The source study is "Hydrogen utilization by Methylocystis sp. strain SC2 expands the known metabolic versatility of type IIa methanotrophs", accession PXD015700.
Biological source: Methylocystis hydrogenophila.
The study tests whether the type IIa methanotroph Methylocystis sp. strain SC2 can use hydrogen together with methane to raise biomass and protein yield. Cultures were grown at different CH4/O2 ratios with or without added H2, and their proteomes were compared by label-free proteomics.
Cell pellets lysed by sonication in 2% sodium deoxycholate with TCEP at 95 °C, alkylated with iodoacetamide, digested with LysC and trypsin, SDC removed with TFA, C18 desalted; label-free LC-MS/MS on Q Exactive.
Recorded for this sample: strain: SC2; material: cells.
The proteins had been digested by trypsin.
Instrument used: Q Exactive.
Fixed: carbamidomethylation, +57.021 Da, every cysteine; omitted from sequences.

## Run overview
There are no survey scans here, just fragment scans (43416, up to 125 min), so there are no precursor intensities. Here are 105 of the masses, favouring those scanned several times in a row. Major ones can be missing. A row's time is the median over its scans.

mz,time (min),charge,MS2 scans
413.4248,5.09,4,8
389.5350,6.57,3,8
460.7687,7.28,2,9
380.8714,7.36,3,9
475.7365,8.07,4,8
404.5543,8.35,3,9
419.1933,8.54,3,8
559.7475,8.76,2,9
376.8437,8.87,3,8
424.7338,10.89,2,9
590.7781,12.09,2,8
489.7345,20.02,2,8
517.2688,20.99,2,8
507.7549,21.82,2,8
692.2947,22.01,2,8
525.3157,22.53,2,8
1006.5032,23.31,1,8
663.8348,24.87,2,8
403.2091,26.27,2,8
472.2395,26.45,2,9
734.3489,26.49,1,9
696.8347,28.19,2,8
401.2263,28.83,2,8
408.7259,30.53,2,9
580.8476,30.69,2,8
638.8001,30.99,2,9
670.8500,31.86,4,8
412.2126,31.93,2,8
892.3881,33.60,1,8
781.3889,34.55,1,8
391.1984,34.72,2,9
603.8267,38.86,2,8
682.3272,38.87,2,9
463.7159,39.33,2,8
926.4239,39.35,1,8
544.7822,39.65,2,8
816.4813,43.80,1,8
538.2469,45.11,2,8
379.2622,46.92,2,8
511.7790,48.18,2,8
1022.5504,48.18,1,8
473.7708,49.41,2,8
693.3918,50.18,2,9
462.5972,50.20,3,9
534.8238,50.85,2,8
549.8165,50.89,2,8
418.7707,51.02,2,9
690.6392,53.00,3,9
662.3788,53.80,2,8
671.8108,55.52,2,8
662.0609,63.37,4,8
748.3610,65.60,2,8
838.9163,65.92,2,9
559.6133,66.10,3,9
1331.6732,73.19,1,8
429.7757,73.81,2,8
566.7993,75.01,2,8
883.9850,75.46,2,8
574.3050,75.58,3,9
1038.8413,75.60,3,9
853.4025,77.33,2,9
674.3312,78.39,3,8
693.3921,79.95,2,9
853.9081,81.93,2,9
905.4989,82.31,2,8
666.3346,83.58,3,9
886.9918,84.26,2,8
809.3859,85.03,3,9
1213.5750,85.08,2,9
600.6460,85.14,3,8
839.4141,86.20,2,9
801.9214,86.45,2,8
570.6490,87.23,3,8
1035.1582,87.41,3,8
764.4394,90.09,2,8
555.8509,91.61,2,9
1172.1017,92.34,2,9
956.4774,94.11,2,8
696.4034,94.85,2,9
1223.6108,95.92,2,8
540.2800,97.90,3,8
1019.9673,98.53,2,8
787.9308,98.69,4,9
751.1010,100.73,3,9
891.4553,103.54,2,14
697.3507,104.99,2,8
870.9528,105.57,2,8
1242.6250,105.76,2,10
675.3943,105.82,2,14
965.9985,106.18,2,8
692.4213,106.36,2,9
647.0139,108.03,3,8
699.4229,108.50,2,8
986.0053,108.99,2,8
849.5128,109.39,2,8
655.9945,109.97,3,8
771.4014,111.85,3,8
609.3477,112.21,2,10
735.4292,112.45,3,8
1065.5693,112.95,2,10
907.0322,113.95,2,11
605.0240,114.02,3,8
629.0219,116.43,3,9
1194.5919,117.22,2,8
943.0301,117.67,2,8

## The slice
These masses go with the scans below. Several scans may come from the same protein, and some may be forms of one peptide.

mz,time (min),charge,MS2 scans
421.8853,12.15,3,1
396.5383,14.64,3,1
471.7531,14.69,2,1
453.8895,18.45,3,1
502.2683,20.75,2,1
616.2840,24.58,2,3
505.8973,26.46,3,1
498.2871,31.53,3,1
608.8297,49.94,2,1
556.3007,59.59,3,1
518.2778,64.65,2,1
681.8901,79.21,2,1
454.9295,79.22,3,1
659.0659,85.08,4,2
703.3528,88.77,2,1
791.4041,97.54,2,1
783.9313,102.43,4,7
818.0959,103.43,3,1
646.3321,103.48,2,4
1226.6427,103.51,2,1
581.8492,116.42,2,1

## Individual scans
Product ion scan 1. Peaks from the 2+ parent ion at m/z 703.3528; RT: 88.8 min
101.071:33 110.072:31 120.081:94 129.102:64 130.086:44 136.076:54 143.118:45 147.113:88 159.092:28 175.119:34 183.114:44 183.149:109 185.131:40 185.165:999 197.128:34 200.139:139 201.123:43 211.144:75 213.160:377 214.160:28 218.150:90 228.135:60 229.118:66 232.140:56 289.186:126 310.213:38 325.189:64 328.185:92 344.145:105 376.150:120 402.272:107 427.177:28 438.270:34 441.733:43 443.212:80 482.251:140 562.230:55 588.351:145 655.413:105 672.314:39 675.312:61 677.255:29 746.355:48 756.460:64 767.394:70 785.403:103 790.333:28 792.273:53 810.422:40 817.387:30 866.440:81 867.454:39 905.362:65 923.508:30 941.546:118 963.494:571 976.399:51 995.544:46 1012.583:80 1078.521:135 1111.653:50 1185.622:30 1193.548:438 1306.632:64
Fragment matches: 185.165 [a2] | 963.494 [y8] | 1193.548 [y10] | 213.160 [b2] | 588.351 [y5] | 482.251 [y8^2] | 200.139 [y2-H2O] | 1078.521 [y9] | 289.186 [y3] | 376.150 [internal-DPY] | 402.272 [y4] | 344.145 [internal-LDD] | 328.185 [b3] | 218.150 [y2] | 147.113 [y1] | 866.440 [y7] | 443.212 [b4] | 229.118 [internal-LD] | 129.102 [y1-H2O] | 1306.632 [y11] | 675.312 [internal-PYDWL] | 562.230 [internal-PYDW] | 136.076 [Imm-Y] | 746.355 [internal-PYDWLA] | 130.086 [y1-NH3] | 201.123 [y2-NH3] | 159.092 [Imm-W]
Peptide matches: {"VLDDPYDWLAAK": "99%"}
Protein: S9 family peptidase (F7D13_04190, A0ABX6EF02, Methylocystis rosea)

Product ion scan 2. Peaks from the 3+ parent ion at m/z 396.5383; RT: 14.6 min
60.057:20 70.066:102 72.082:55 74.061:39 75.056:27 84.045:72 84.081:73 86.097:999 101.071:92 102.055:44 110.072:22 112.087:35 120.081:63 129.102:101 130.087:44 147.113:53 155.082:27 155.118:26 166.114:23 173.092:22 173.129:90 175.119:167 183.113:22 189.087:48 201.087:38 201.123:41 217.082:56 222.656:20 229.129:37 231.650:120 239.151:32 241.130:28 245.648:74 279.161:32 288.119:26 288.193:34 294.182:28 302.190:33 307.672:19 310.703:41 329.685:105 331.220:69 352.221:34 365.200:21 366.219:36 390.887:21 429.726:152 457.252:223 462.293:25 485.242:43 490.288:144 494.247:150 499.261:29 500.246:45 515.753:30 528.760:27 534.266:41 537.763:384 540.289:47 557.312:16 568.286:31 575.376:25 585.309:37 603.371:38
Fragment matches: none
Peptide matches: no reliable match

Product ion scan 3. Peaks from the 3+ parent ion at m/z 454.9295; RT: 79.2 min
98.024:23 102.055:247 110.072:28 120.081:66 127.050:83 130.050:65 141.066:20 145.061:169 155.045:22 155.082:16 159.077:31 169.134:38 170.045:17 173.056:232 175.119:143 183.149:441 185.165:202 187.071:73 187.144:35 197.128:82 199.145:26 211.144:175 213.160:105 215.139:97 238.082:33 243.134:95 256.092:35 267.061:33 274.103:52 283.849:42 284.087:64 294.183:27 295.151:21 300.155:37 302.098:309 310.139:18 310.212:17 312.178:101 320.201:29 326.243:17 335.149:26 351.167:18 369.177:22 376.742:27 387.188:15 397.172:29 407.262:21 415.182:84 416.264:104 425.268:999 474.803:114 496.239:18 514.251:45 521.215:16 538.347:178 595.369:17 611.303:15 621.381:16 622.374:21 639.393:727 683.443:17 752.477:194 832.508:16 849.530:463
Fragment matches: 639.393 [y5] | 849.530 [y7] | 183.149 [internal-PI-CO] | 302.098 [b3] | 102.055 [Imm-E] | 173.056 [b2] | 185.165 [internal-IV-CO] | 752.477 [y6] | 538.347 [y4] | 211.144 [internal-PI] | 145.061 [a2] | 175.119 [y1] | 474.803 [y8^2] | 213.160 [internal-IV] | 416.264 [y7-H2O^2] | 312.178 [y2] | 215.139 [internal-IT] | 243.134 [internal-EI] | 415.182 [b4] | 197.128 [internal-VP] | 187.071 [internal-GE] | 284.087 [b3-H2O] | 274.103 [a3] | 514.251 [b5] | 169.134 [internal-VP-CO] | 300.155 [internal-GEI] | 187.144 [internal-IT-CO] | 159.077 [internal-GE-CO] | 397.172 [b4-H2O] | 320.201 [y5^2] | 110.072 [Imm-H] | 376.742 [y6^2] | 155.045 [b2-H2O] | 295.151 [y2-NH3] | 496.239 [b5-H2O] | 310.212 [internal-IVP] | 832.508 [y7-NH3] | 621.381 [y5-H2O] | 611.303 [b6] | 387.188 [a4]
Peptide matches: {"DGEIVPITLLHR": "99%"}
Protein: S9 family peptidase (F7D13_04190, A0ABX6EF02, Methylocystis rosea)

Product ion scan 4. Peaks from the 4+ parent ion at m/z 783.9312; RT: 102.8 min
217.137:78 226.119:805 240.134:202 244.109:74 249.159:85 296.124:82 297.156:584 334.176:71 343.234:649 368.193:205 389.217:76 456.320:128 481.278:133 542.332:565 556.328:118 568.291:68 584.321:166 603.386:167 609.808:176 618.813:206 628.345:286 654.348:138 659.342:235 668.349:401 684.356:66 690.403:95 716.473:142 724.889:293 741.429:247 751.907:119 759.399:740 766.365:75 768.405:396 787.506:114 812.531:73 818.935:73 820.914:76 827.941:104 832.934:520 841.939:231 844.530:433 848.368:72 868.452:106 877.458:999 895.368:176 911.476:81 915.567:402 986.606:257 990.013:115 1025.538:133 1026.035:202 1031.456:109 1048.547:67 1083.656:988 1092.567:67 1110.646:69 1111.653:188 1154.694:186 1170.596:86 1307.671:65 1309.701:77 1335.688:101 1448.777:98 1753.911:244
Fragment matches: none
Peptide matches: unassigned

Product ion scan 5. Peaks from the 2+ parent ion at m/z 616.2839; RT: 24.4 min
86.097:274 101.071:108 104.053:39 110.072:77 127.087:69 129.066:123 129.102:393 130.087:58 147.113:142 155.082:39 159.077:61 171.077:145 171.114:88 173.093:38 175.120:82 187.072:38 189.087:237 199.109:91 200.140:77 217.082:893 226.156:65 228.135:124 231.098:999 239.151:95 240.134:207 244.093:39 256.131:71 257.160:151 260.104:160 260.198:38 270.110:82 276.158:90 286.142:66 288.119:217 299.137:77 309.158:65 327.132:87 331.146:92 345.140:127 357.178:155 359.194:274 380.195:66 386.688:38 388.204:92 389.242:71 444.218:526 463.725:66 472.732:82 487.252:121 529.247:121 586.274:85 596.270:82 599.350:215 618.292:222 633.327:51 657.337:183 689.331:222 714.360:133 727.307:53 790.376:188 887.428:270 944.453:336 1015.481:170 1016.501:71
Fragment matches: 231.098 [y2] | 217.082 [b2] | 444.218 [y8^2] | 944.453 [y9] | 359.194 [y3] | 887.428 [y8] | 189.087 [a2] | 689.331 [y6] | 618.292 [y5] | 288.119 [b3] | 790.376 [y7] | 657.337 [internal-PTAMQK] | 1015.481 [y10] | 260.104 [internal-MQ] | 257.160 [internal-QK] | 345.140 [b4] | 129.066 [internal-AG] | 529.247 [internal-PTAMQ] | 487.252 [y4] | 101.071 [Imm-Q] | 388.204 [internal-MQK] | 331.146 [internal-AMQ] | 199.109 [internal-PT] | 171.114 [internal-PT-CO] | 327.132 [b4-H2O] | 596.270 [b7-H2O] | 472.732 [y9^2] | 270.110 [b3-H2O] | 256.131 [internal-GPT] | 127.087 [internal-GP-CO] | 463.725 [y9-H2O^2] | 226.156 [internal-KP] | 159.077 [internal-DA-CO] | 727.307 [b8-H2O] | 244.093 [internal-DAG] | 104.053 [Imm-M] | 155.082 [internal-GP] | 386.688 [y7-H2O^2] | 173.093 [internal-TA] | 187.072 [internal-DA]
Peptide matches: {"TDAGPTAMQKPD": "99%"}
Protein: DUF2232 domain-containing protein (F7D13_00120, A0ABX6EM62, Methylocystis rosea)

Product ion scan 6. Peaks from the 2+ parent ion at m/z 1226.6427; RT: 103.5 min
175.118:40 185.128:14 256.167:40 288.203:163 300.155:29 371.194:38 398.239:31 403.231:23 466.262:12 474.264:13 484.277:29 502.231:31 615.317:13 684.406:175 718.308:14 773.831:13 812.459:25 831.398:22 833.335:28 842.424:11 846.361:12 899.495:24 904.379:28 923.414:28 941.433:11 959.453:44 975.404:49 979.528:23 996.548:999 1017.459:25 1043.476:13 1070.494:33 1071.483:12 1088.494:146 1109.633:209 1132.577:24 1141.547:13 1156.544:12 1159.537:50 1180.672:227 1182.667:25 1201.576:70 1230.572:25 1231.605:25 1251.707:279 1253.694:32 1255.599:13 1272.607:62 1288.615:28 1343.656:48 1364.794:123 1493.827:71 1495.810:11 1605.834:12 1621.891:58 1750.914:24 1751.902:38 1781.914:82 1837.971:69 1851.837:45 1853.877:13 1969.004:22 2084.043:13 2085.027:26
Fragment matches: 996.548 [y9] | 1251.707 [y12] | 1180.672 [y11] | 1109.633 [y10] | 684.406 [y6] | 288.203 [y2] | 1088.494 [b10] | 1364.794 [y13] | 1493.827 [y14] | 1201.576 [b11] | 1837.971 [y17] | 1272.607 [b12] | 1621.891 [y15] | 1343.656 [b13] | 959.453 [b9] | 175.118 [y1] | 256.167 [b3] | 371.194 [internal-QEI] | 1070.494 [b10-H2O] | 300.155 [internal-ALD] | 484.277 [b5] | 812.459 [y7] | 1750.914 [y16] | 899.495 [y8] | 403.231 [y3] | 979.528 [y9-NH3] | 831.398 [b8] | 1969.004 [y18] | 185.128 [b2] | 1255.599 [b12-NH3] | 615.317 [b6] | 2084.043 [y19] | 474.264 [y4] | 1071.483 [b10-NH3] | 466.262 [b5-H2O] | 941.433 [b9-H2O]
Peptide matches: {"LAALDMSEQEIAALPSQPIADLR": "99%"}
Protein: Efflux RND transporter periplasmic adaptor subunit (F7D13_09160, A0ABX6EII6, Methylocystis rosea)

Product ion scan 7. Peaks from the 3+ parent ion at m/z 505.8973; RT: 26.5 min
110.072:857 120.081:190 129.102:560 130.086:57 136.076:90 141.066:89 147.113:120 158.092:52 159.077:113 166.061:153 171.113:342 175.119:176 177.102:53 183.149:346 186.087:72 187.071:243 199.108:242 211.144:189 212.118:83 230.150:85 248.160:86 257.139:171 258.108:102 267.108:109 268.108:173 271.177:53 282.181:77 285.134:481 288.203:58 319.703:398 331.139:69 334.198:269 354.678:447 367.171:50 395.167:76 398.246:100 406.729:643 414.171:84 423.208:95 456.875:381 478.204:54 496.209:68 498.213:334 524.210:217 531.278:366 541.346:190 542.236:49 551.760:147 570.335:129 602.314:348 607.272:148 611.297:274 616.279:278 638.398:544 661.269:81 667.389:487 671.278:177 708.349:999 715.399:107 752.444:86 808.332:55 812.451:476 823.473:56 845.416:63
Fragment matches: 708.349 [y5] | 110.072 [Imm-H] | 285.134 [b2] | 354.678 [y5^2] | 456.875 [y11^3] | 498.213 [y3] | 616.279 [y10^2] | 611.297 [y4] | 120.081 [Imm-F] | 671.278 [b6] | 175.119 [y1] | 257.139 [a2] | 607.272 [y10-H2O^2] | 551.760 [y9^2] | 258.108 [internal-EGA] | 423.208 [y6^2] | 136.076 [Imm-Y] | 395.167 [internal-HEGA] | 845.416 [y6] | 808.332 [b7] | 158.092 [y1-NH3] | 542.236 [b5]
Peptide matches: {"FHEGAEHPLYCR": "99%"}
Protein: S9 family peptidase (F7D13_04190, A0ABX6EF02, Methylocystis rosea)

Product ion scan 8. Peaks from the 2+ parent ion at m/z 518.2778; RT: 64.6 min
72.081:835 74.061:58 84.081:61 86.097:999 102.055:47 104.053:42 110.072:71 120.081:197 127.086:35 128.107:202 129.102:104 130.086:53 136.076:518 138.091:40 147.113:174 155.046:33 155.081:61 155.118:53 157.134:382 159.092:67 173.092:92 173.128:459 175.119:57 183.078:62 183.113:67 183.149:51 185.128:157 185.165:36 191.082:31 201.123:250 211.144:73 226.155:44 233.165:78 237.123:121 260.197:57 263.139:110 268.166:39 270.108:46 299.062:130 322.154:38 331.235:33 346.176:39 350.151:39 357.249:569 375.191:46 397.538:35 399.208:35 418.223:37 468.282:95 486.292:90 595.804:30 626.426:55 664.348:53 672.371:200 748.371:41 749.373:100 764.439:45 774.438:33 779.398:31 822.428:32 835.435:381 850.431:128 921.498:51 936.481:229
Fragment matches: 86.097 [Imm-L/I] | 72.081 [Imm-V] | 357.249 [y3] | 136.076 [Imm-Y] | 173.128 [a2] | 835.435 [y6] | 201.123 [b2] | 936.481 [y7] | 672.371 [y5] | 147.113 [y1] | 129.102 [y1-H2O] | 468.282 [y4-H2O] | 486.292 [y4] | 211.144 [internal-PL] | 159.092 [Imm-W] | 183.113 [b2-H2O] | 84.081 [Imm-K-NH3] | 74.061 [Imm-T] | 260.197 [y2] | 130.086 [y1-NH3] | 183.149 [internal-PL-CO] | 102.055 [Imm-E] | 350.151 [internal-YW] | 346.176 [b3-H2O] | 322.154 [internal-YW-CO] | 418.223 [y6^2]
Peptide matches: {"VTYWEPLK": "99%"}
Protein: S9 family peptidase (F7D13_04190, A0ABX6EF02, Methylocystis rosea)

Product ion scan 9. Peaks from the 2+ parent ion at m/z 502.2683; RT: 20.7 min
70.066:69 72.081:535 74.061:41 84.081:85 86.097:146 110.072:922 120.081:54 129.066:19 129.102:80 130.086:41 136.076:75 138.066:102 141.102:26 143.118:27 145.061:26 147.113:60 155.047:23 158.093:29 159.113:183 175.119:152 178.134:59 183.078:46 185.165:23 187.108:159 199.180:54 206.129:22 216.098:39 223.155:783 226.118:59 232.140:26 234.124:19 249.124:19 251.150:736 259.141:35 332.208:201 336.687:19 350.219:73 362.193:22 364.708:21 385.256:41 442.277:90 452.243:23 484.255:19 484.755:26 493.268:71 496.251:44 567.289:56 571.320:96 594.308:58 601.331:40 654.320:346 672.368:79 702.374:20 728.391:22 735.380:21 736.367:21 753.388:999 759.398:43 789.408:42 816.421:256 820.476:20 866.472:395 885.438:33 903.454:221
Fragment matches: 753.388 [y7] | 110.072 [Imm-H] | 223.155 [a2] | 251.150 [b2] | 72.081 [Imm-V] | 866.472 [y8] | 654.320 [y6] | 332.208 [b3-H2O] | 159.113 [internal-VS-CO] | 187.108 [internal-VS] | 175.119 [y1] | 86.097 [Imm-L/I] | 136.076 [Imm-Y] | 350.219 [b3] | 493.268 [precursor-H2O^2] | 567.289 [y5] | 496.251 [y4] | 74.061 [Imm-T] | 216.098 [internal-SAG] | 259.141 [y2-NH3] | 158.093 [y1-NH3] | 735.380 [y7-H2O] | 736.367 [y7-NH3] | 129.066 [internal-AG]
Peptide matches: {"HLVSAGYTR": "99%"}
Protein: S9 family peptidase (F7D13_04190, A0ABX6EF02, Methylocystis rosea)

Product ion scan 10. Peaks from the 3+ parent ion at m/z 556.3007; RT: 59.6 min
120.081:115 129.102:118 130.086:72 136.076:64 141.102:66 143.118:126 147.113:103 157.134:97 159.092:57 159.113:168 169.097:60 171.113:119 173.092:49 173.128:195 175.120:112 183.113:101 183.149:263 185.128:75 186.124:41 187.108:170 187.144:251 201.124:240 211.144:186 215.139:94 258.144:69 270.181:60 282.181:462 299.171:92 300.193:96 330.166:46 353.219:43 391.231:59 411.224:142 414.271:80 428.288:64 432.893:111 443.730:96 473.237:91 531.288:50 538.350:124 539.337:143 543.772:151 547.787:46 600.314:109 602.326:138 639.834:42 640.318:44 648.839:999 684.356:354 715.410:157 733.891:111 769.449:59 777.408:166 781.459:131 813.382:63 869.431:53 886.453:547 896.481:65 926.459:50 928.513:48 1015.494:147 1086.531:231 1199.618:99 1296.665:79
Fragment matches: 648.839 [y11^2] | 886.453 [y7] | 282.181 [b3-H2O] | 684.356 [y12^2] | 183.149 [internal-PL-CO] | 201.124 [b2] | 1086.531 [y9] | 173.128 [a2] | 211.144 [internal-PL] | 187.108 [internal-SV] | 159.113 [internal-SV-CO] | 777.408 [y14^2] | 543.772 [y9^2] | 1015.494 [y8] | 411.224 [internal-PLAE] | 602.326 [b12-NH3^2] | 143.118 [internal-VA-CO] | 171.113 [internal-VA] | 129.102 [y1-H2O] | 733.891 [y13^2] | 600.314 [y10^2] | 147.113 [y1] | 183.113 [b2-H2O] | 1199.618 [y10] | 157.134 [internal-LA-CO] | 300.193 [b3] | 443.730 [y7^2] | 1296.665 [y11] | 185.128 [internal-LA] | 130.086 [y1-NH3] | 258.144 [internal-SVA] | 141.102 [internal-AP-CO] | 169.097 [internal-AP] | 159.092 [Imm-W] | 869.431 [y7-NH3] | 353.219 [b4-H2O] | 639.834 [y11-H2O^2]
Peptide matches: {"ISVAPLAEPGRENWK": "99%"}
Protein: S9 family peptidase (F7D13_04190, A0ABX6EF02, Methylocystis rosea)

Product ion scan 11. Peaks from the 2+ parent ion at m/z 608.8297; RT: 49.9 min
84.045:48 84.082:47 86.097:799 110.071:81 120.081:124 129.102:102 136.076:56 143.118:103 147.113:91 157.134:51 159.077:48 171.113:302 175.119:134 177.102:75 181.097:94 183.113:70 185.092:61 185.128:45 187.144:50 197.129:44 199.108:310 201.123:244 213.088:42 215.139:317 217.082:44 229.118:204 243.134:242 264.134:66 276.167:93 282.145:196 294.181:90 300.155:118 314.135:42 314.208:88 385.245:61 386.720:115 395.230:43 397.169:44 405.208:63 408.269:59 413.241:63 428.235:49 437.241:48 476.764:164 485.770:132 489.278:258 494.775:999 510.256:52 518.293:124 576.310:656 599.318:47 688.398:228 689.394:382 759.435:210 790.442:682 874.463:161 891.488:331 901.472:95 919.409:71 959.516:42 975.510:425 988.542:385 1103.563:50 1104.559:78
Fragment matches: 494.775 [y10^2] | 86.097 [Imm-L/I] | 790.442 [y8] | 576.310 [y6] | 988.542 [y10] | 689.394 [y7] | 891.488 [y9] | 215.139 [internal-TL] | 199.108 [internal-PT] | 171.113 [internal-VA] | 489.278 [y5] | 201.123 [a2] | 229.118 [b2] | 282.145 [internal-PTT-H2O] | 874.463 [y9-NH3] | 175.119 [y1] | 485.770 [y10-H2O^2] | 300.155 [internal-PTT] | 386.720 [y8-H2O^2] | 143.118 [internal-VA-CO] | 181.097 [internal-PT-H2O] | 413.241 [internal-PTTL] | 185.092 [internal-DP-CO] | 510.256 [b5-H2O] | 1103.563 [y11] | 187.144 [internal-TL-CO] | 437.241 [y9-H2O^2] | 197.129 [internal-TL-H2O] | 314.135 [internal-DPT] | 213.088 [internal-DP]
Peptide matches: {"IDPTTLSGSVAR": "99%"}
Protein: DUF2232 domain-containing protein (F7D13_00120, A0ABX6EM62, Methylocystis rosea)
Probably co-isolated: LETDAGLIETR (2+, m/z 609.32): 243.134 [b2] | 276.167 [y2] | 405.208 [y3] | 518.293 [y4] | 688.398 [y6] | 759.435 [y7] | 975.510 [y9] | 1104.559 [y10]

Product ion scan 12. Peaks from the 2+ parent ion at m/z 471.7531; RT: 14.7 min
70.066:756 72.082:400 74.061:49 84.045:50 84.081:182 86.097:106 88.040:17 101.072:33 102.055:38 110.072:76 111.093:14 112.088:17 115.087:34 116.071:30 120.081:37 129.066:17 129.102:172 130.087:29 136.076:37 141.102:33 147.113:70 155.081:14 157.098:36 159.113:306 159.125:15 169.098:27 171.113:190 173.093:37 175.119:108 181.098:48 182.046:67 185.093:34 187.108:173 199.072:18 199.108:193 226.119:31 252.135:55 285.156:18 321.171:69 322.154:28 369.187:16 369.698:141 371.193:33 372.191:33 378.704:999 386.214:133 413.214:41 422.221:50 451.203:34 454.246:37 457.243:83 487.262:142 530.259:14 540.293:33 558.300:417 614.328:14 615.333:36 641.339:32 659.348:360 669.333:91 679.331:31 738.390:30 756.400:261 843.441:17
Fragment matches: 378.704 [y7^2] | 70.066 [Imm-P] | 558.300 [y5] | 72.082 [Imm-V] | 659.348 [y6] | 159.113 [a2] | 756.400 [y7] | 199.108 [internal-PT] | 171.113 [internal-PT-CO] | 187.108 [b2] | 487.262 [y4] | 369.698 [y7-H2O^2] | 386.214 [y3] | 175.119 [y1] | 321.171 [y6-H2O^2] | 422.221 [y8^2] | 74.061 [Imm-T] | 181.098 [internal-PT-H2O] | 413.214 [y8-H2O^2] | 173.093 [internal-TA] | 157.098 [internal-SP-CO] | 185.093 [internal-SP] | 371.193 [internal-PTAT] | 540.293 [y5-H2O] | 641.339 [y6-H2O] | 738.390 [y7-H2O] | 169.098 [b2-H2O] | 112.088 [Imm-R-NH3] | 369.187 [y3-NH3] | 155.081 [internal-TA-H2O]
Peptide matches: {"VSPTATPNR": "99%"}
Protein: Protein tyrosine phosphatase (F7D13_05795, A0ABX6EI02, Methylocystis rosea)

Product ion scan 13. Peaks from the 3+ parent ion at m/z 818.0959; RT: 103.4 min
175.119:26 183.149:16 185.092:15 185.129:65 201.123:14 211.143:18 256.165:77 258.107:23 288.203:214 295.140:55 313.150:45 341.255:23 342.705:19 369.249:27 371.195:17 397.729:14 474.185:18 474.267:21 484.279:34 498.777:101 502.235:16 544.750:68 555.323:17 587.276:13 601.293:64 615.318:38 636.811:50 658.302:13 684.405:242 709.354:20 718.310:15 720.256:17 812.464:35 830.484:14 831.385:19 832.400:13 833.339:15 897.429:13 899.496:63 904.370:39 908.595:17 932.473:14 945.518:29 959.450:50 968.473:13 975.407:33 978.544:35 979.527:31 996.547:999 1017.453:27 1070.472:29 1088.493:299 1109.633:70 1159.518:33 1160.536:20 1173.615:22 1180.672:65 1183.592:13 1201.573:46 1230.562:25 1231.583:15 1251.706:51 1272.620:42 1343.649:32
The same neutral mass as scan 6, at another charge and at about the same time. Recurring here: that scan's y4, y6, y7, y8, y9, y10, y11 and y12.
Fragment matches: 996.547 [y9] | 1088.493 [b10] | 684.405 [y6] | 288.203 [y2] | 498.777 [y9^2] | 256.165 [b3] | 1109.633 [y10] | 1180.672 [y11] | 185.129 [b2] | 899.496 [y8] | 295.140 [internal-PSQ-H2O] | 1251.706 [y12] | 959.450 [b9] | 1201.573 [b11] | 313.150 [internal-PSQ] | 1272.620 [b12] | 615.318 [b6] | 978.544 [y9-H2O] | 812.464 [y7] | 484.279 [b5] | 1343.649 [b13] | 979.527 [y9-NH3] | 369.249 [b4] | 175.119 [y1] | 341.255 [a4] | 258.107 [internal-EQ] | 474.267 [y4] | 342.705 [y6^2] | 831.385 [b8] | 211.143 [internal-LP] | 474.185 [internal-SEQE] | 555.323 [y10^2] | 371.195 [internal-QEI] | 183.149 [internal-LP-CO] | 185.092 [internal-PS] | 397.729 [y7-H2O^2]
Peptide matches: {"LAALDMSEQEIAALPSQPIADLR": "99%"}
Protein: Efflux RND transporter periplasmic adaptor subunit (F7D13_09160, A0ABX6EII6, Methylocystis rosea)

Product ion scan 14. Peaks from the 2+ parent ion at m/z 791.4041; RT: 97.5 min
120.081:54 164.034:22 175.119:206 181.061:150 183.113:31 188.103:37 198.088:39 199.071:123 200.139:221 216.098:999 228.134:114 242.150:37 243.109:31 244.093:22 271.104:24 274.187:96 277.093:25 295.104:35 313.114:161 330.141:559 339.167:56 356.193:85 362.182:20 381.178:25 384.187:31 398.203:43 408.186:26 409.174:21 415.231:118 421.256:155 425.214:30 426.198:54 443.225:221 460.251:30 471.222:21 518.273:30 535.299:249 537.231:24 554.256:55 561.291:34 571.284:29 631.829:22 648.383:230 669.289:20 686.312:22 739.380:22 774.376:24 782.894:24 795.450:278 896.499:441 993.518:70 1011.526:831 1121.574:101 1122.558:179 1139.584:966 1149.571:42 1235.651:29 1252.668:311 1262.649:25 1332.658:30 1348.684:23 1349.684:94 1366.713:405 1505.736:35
Fragment matches: 216.098 [b2] | 1139.584 [y9] | 1011.526 [y8] | 330.141 [b3] | 896.499 [y7] | 1366.713 [y11] | 1252.668 [y10] | 795.450 [y6] | 535.299 [y4] | 648.383 [y5] | 200.139 [internal-NL-CO] | 443.225 [b4] | 175.119 [y1] | 1122.558 [y9-NH3] | 313.114 [b3-NH3] | 421.256 [y3] | 199.071 [b2-NH3] | 415.231 [a4] | 228.134 [internal-NL] | 1121.574 [y9-H2O] | 274.187 [y2] | 1349.684 [y11-NH3] | 356.193 [internal-QNL] | 993.518 [y8-H2O] | 554.256 [b5-NH3] | 426.198 [b4-NH3] | 120.081 [Imm-F] | 198.088 [b2-H2O] | 242.150 [internal-LQ] | 188.103 [a2] | 561.291 [y9-H2O^2] | 243.109 [internal-QN] | 425.214 [b4-H2O] | 518.273 [y4-NH3] | 571.284 [b5] | 1235.651 [y10-NH3] | 782.894 [precursor-NH3^2] | 686.312 [b6] | 739.380 [y12-NH3^2] | 244.093 [internal-QD] | 471.222 [internal-NLQD] | 669.289 [b6-NH3]
Peptide matches: {"SQNLQDTFLNFVR": "99%"}
Protein: RNA-binding protein Hfq (hfq, A0A9W6GUX6, Methylocystis echinoides)

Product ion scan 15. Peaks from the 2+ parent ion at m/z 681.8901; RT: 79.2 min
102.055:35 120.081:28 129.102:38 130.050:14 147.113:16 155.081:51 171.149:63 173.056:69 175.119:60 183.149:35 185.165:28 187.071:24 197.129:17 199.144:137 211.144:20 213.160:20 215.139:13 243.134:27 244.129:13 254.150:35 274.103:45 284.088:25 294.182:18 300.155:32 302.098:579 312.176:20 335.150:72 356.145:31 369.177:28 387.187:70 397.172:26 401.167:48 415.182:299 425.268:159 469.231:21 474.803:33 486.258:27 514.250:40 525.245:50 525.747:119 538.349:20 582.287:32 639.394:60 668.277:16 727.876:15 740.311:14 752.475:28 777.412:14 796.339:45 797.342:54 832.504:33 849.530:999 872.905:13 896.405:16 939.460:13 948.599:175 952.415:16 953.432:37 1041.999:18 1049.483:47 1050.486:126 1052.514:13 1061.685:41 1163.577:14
The same neutral mass as scan 3, in a different charge state and at about the same time. Shared peaks include scan 3's b5, y1, y2, y4, y5, y6, y7 and y8^2.
Fragment matches: 849.530 [y7] | 302.098 [b3] | 415.182 [b4] | 948.599 [y8] | 387.187 [a4] | 173.056 [b2] | 175.119 [y1] | 639.394 [y5] | 274.103 [a3] | 1061.685 [y9] | 514.250 [b5] | 102.055 [Imm-E] | 183.149 [internal-PI-CO] | 832.504 [y7-NH3] | 474.803 [y8^2] | 300.155 [internal-GEI] | 185.165 [internal-IV-CO] | 752.475 [y6] | 243.134 [internal-EI] | 486.258 [a5] | 397.172 [b4-H2O] | 284.088 [b3-H2O] | 187.071 [internal-GE] | 211.144 [internal-PI] | 538.349 [y4] | 213.160 [internal-IV] | 312.176 [y2] | 197.129 [internal-VP] | 215.139 [internal-IT]
Peptide matches: {"DGEIVPITLLHR": "99%"}
Protein: S9 family peptidase (F7D13_04190, A0ABX6EF02, Methylocystis rosea)

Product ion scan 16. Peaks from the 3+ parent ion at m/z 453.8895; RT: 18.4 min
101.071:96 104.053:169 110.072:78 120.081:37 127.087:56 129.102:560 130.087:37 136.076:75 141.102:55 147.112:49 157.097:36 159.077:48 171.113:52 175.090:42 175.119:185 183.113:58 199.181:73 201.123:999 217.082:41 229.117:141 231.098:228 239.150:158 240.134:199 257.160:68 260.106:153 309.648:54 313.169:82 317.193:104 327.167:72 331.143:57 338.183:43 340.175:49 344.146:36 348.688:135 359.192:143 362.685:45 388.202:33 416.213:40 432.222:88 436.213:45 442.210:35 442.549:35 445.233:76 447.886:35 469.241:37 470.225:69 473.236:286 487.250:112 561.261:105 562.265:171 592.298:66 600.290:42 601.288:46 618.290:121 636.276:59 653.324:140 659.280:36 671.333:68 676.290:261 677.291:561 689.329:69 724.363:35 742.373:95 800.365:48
Relative to scan 5, this peptide measures about 128.09 Da heavier. Recurring here: that scan's y2, y3, y4, y5 and y6. Moved by the same mass: that scan's b3 to 416.213 (b4 here), b4 to 473.236 (b5 here).
Fragment matches: 473.236 [b5] | 231.098 [y2] | 104.053 [Imm-M] | 359.192 [y3] | 653.324 [b7-H2O] | 618.290 [y5] | 487.250 [y4] | 101.071 [Imm-Q] | 742.373 [b8] | 327.167 [b3-H2O] | 689.329 [y6] | 470.225 [y4-NH3] | 671.333 [b7] | 331.143 [internal-AMQ] | 309.648 [y5^2] | 362.685 [b8-H2O^2] | 416.213 [b4] | 469.241 [y4-H2O] | 724.363 [b8-H2O] | 447.886 [precursor-H2O^3] | 388.202 [internal-MQK]
Peptide matches: {"KTDAGPTAMQKPD": "99%"}
Protein: DUF2232 domain-containing protein (F7D13_00120, A0ABX6EM62, Methylocystis rosea)

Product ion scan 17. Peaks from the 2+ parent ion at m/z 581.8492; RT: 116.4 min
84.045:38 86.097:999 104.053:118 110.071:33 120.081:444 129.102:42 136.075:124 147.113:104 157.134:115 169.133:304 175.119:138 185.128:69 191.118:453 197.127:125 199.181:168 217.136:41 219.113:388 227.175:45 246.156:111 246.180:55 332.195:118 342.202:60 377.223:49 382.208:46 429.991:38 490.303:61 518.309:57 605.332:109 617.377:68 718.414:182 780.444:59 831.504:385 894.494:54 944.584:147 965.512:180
Fragment matches: 86.097 [Imm-L/I] | 191.118 [a2] | 120.081 [Imm-F] | 219.113 [b2] | 831.504 [y7] | 718.414 [y6] | 199.181 [internal-IL-CO] | 944.584 [y8] | 332.195 [b3] | 104.053 [Imm-M] | 605.332 [y5] | 147.113 [y1] | 490.303 [y4] | 342.202 [internal-LLD] | 246.180 [y2] | 377.223 [y3] | 227.175 [internal-IL] | 129.102 [y1-H2O]
Peptide matches: {"AFILLDLMVK": "99%"}
Protein: DUF2232 domain-containing protein (F7D13_00120, A0ABX6EM62, Methylocystis rosea)

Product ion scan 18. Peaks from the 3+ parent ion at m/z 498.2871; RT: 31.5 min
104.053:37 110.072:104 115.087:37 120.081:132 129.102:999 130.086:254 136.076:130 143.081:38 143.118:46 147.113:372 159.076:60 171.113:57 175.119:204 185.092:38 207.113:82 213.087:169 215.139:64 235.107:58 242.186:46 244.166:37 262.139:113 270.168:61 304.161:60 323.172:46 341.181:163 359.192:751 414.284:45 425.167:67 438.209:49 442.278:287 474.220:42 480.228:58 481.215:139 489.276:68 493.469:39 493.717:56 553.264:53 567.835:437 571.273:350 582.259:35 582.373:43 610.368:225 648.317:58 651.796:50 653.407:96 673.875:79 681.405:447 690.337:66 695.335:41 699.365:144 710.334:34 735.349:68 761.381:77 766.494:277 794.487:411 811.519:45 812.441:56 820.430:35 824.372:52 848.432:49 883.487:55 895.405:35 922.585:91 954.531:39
Fragment matches: none
Peptide matches: no reliable match

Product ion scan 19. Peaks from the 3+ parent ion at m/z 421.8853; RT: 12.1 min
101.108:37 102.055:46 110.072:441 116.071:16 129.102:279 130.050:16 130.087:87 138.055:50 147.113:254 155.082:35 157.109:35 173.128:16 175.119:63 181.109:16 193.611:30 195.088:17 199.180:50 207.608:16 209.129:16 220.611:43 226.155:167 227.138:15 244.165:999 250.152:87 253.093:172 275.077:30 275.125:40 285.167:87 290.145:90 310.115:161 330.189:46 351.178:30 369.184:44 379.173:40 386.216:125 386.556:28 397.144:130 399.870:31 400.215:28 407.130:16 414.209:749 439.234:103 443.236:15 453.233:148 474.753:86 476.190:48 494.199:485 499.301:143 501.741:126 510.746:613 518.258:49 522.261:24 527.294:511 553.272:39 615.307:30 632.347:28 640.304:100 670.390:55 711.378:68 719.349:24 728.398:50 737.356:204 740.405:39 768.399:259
Fragment matches: 244.165 [y2] | 414.209 [b3] | 510.746 [b9^2] | 527.294 [b4] | 494.199 [internal-PSGHD] | 110.072 [Imm-H] | 129.102 [y1-H2O] | 768.399 [b7] | 147.113 [y1] | 737.356 [y7] | 253.093 [internal-HD] | 226.155 [y2-H2O] | 310.115 [internal-GHD] | 453.233 [b8^2] | 499.301 [a4] | 397.144 [internal-SGHD] | 501.741 [b9-H2O^2] | 386.216 [a3] | 640.304 [y6] | 130.087 [y1-NH3] | 285.167 [b2] | 711.378 [b6] | 102.055 [Imm-E] | 369.184 [y7^2] | 379.173 [internal-PSGH] | 740.405 [a7] | 553.272 [y5] | 101.108 [Imm-K] | 719.349 [y7-H2O] | 195.088 [internal-GH] | 207.608 [b3^2] | 227.138 [y2-NH3]
Peptide matches: {"RQEIPSGHDPK": "99%"}
Protein: S9 family peptidase (F7D13_04190, A0ABX6EF02, Methylocystis rosea)

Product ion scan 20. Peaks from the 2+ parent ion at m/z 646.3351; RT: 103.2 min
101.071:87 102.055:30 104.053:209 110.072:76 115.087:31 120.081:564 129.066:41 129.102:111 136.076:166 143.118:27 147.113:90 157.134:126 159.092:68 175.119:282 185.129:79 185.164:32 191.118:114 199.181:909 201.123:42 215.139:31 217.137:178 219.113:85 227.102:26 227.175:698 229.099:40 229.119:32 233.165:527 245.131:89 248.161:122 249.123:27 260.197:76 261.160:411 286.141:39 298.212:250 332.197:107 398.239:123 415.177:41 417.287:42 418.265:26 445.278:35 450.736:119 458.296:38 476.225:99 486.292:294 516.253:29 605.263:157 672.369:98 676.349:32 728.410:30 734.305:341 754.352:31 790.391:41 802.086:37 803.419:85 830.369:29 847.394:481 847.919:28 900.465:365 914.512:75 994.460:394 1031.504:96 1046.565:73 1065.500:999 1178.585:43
Fragment matches: 1065.500 [y8] | 199.181 [a2] | 227.175 [b2] | 120.081 [Imm-F] | 233.165 [internal-FL-CO] | 847.394 [y6] | 261.160 [internal-FL] | 994.460 [y7] | 734.305 [y5] | 175.119 [y1] | 298.212 [b3] | 605.263 [y4] | 157.134 [internal-LA-CO] | 191.118 [internal-AF-CO] | 332.197 [internal-LAF] | 476.225 [y3] | 219.113 [internal-AF] | 185.129 [internal-LA] | 159.092 [Imm-W] | 1178.585 [y9] | 417.287 [a4] | 445.278 [b4] | 102.055 [Imm-E] | 830.369 [y6-NH3]
Peptide matches: {"LLAFLEEWDR": "99%"}
Protein: Protein tyrosine phosphatase (F7D13_05795, A0ABX6EI02, Methylocystis rosea)

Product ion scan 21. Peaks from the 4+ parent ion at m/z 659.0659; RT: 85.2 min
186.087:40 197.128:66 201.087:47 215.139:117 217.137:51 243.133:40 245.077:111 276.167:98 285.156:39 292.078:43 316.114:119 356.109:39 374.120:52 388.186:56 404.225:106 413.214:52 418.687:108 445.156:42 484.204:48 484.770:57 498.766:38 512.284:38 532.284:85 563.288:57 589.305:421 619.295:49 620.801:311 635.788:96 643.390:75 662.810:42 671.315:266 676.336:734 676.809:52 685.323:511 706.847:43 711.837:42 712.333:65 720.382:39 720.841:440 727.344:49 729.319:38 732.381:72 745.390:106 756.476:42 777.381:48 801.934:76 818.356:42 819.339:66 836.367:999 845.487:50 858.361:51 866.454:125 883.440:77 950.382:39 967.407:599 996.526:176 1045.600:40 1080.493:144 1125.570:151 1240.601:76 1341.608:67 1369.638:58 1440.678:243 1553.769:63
Fragment matches: none
Peptide matches: unidentified

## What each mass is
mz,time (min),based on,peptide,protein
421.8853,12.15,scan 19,RQEIPSGHDPK,S9 family peptidase (A0ABX6EF02)
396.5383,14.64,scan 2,unassigned,-
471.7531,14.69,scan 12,VSPTATPNR,Protein tyrosine phosphatase (A0ABX6EI02)
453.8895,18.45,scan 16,KTDAGPTAMQKPD,DUF2232 domain-containing protein (A0ABX6EM62)
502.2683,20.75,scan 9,HLVSAGYTR,S9 family peptidase (A0ABX6EF02)
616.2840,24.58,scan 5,TDAGPTAMQKPD,DUF2232 domain-containing protein (A0ABX6EM62)
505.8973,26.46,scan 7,FHEGAEHPLYCR,S9 family peptidase (A0ABX6EF02)
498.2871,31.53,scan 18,unassigned,-
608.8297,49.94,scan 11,IDPTTLSGSVAR,DUF2232 domain-containing protein (A0ABX6EM62)
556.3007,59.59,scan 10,ISVAPLAEPGRENWK,S9 family peptidase (A0ABX6EF02)
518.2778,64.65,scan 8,VTYWEPLK,S9 family peptidase (A0ABX6EF02)
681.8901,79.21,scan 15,DGEIVPITLLHR,S9 family peptidase (A0ABX6EF02)
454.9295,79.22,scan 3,DGEIVPITLLHR,S9 family peptidase (A0ABX6EF02)
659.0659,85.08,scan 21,unassigned,-
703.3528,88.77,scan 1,VLDDPYDWLAAK,S9 family peptidase (A0ABX6EF02)
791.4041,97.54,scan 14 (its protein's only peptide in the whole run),SQNLQDTFLNFVR,hfq (rests on one peptide)
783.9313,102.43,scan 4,unassigned,-
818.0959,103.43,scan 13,LAALDMSEQEIAALPSQPIADLR,Efflux RND transporter periplasmic adaptor subunit (A0ABX6EII6)
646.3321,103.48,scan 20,LLAFLEEWDR,Protein tyrosine phosphatase (A0ABX6EI02)
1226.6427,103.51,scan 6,LAALDMSEQEIAALPSQPIADLR,Efflux RND transporter periplasmic adaptor subunit (A0ABX6EII6)
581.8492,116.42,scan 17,AFILLDLMVK,DUF2232 domain-containing protein (A0ABX6EM62)

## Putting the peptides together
- Scans 1, 3, 7, 8, 9, 10, 15 and 19: 7 peptides of S9 family peptidase (F7D13_04190, A0ABX6EF02, Methylocystis rosea). These scans cover residues 37-48, 117-128, 320-334, 430-440, 453-464, 543-551 and 650-657 of its 720 residues.
- Scans 5, 11, 16 and 17: 4 peptides of DUF2232 domain-containing protein (F7D13_00120, A0ABX6EM62, Methylocystis rosea). These scans cover residues 177-186, 194-205 and 340-352 of its 352 residues.
- Scans 12 and 20: 2 peptides of Protein tyrosine phosphatase (F7D13_05795, A0ABX6EI02, Methylocystis rosea). These scans cover residues 73-82 and 124-132 of its 174 residues.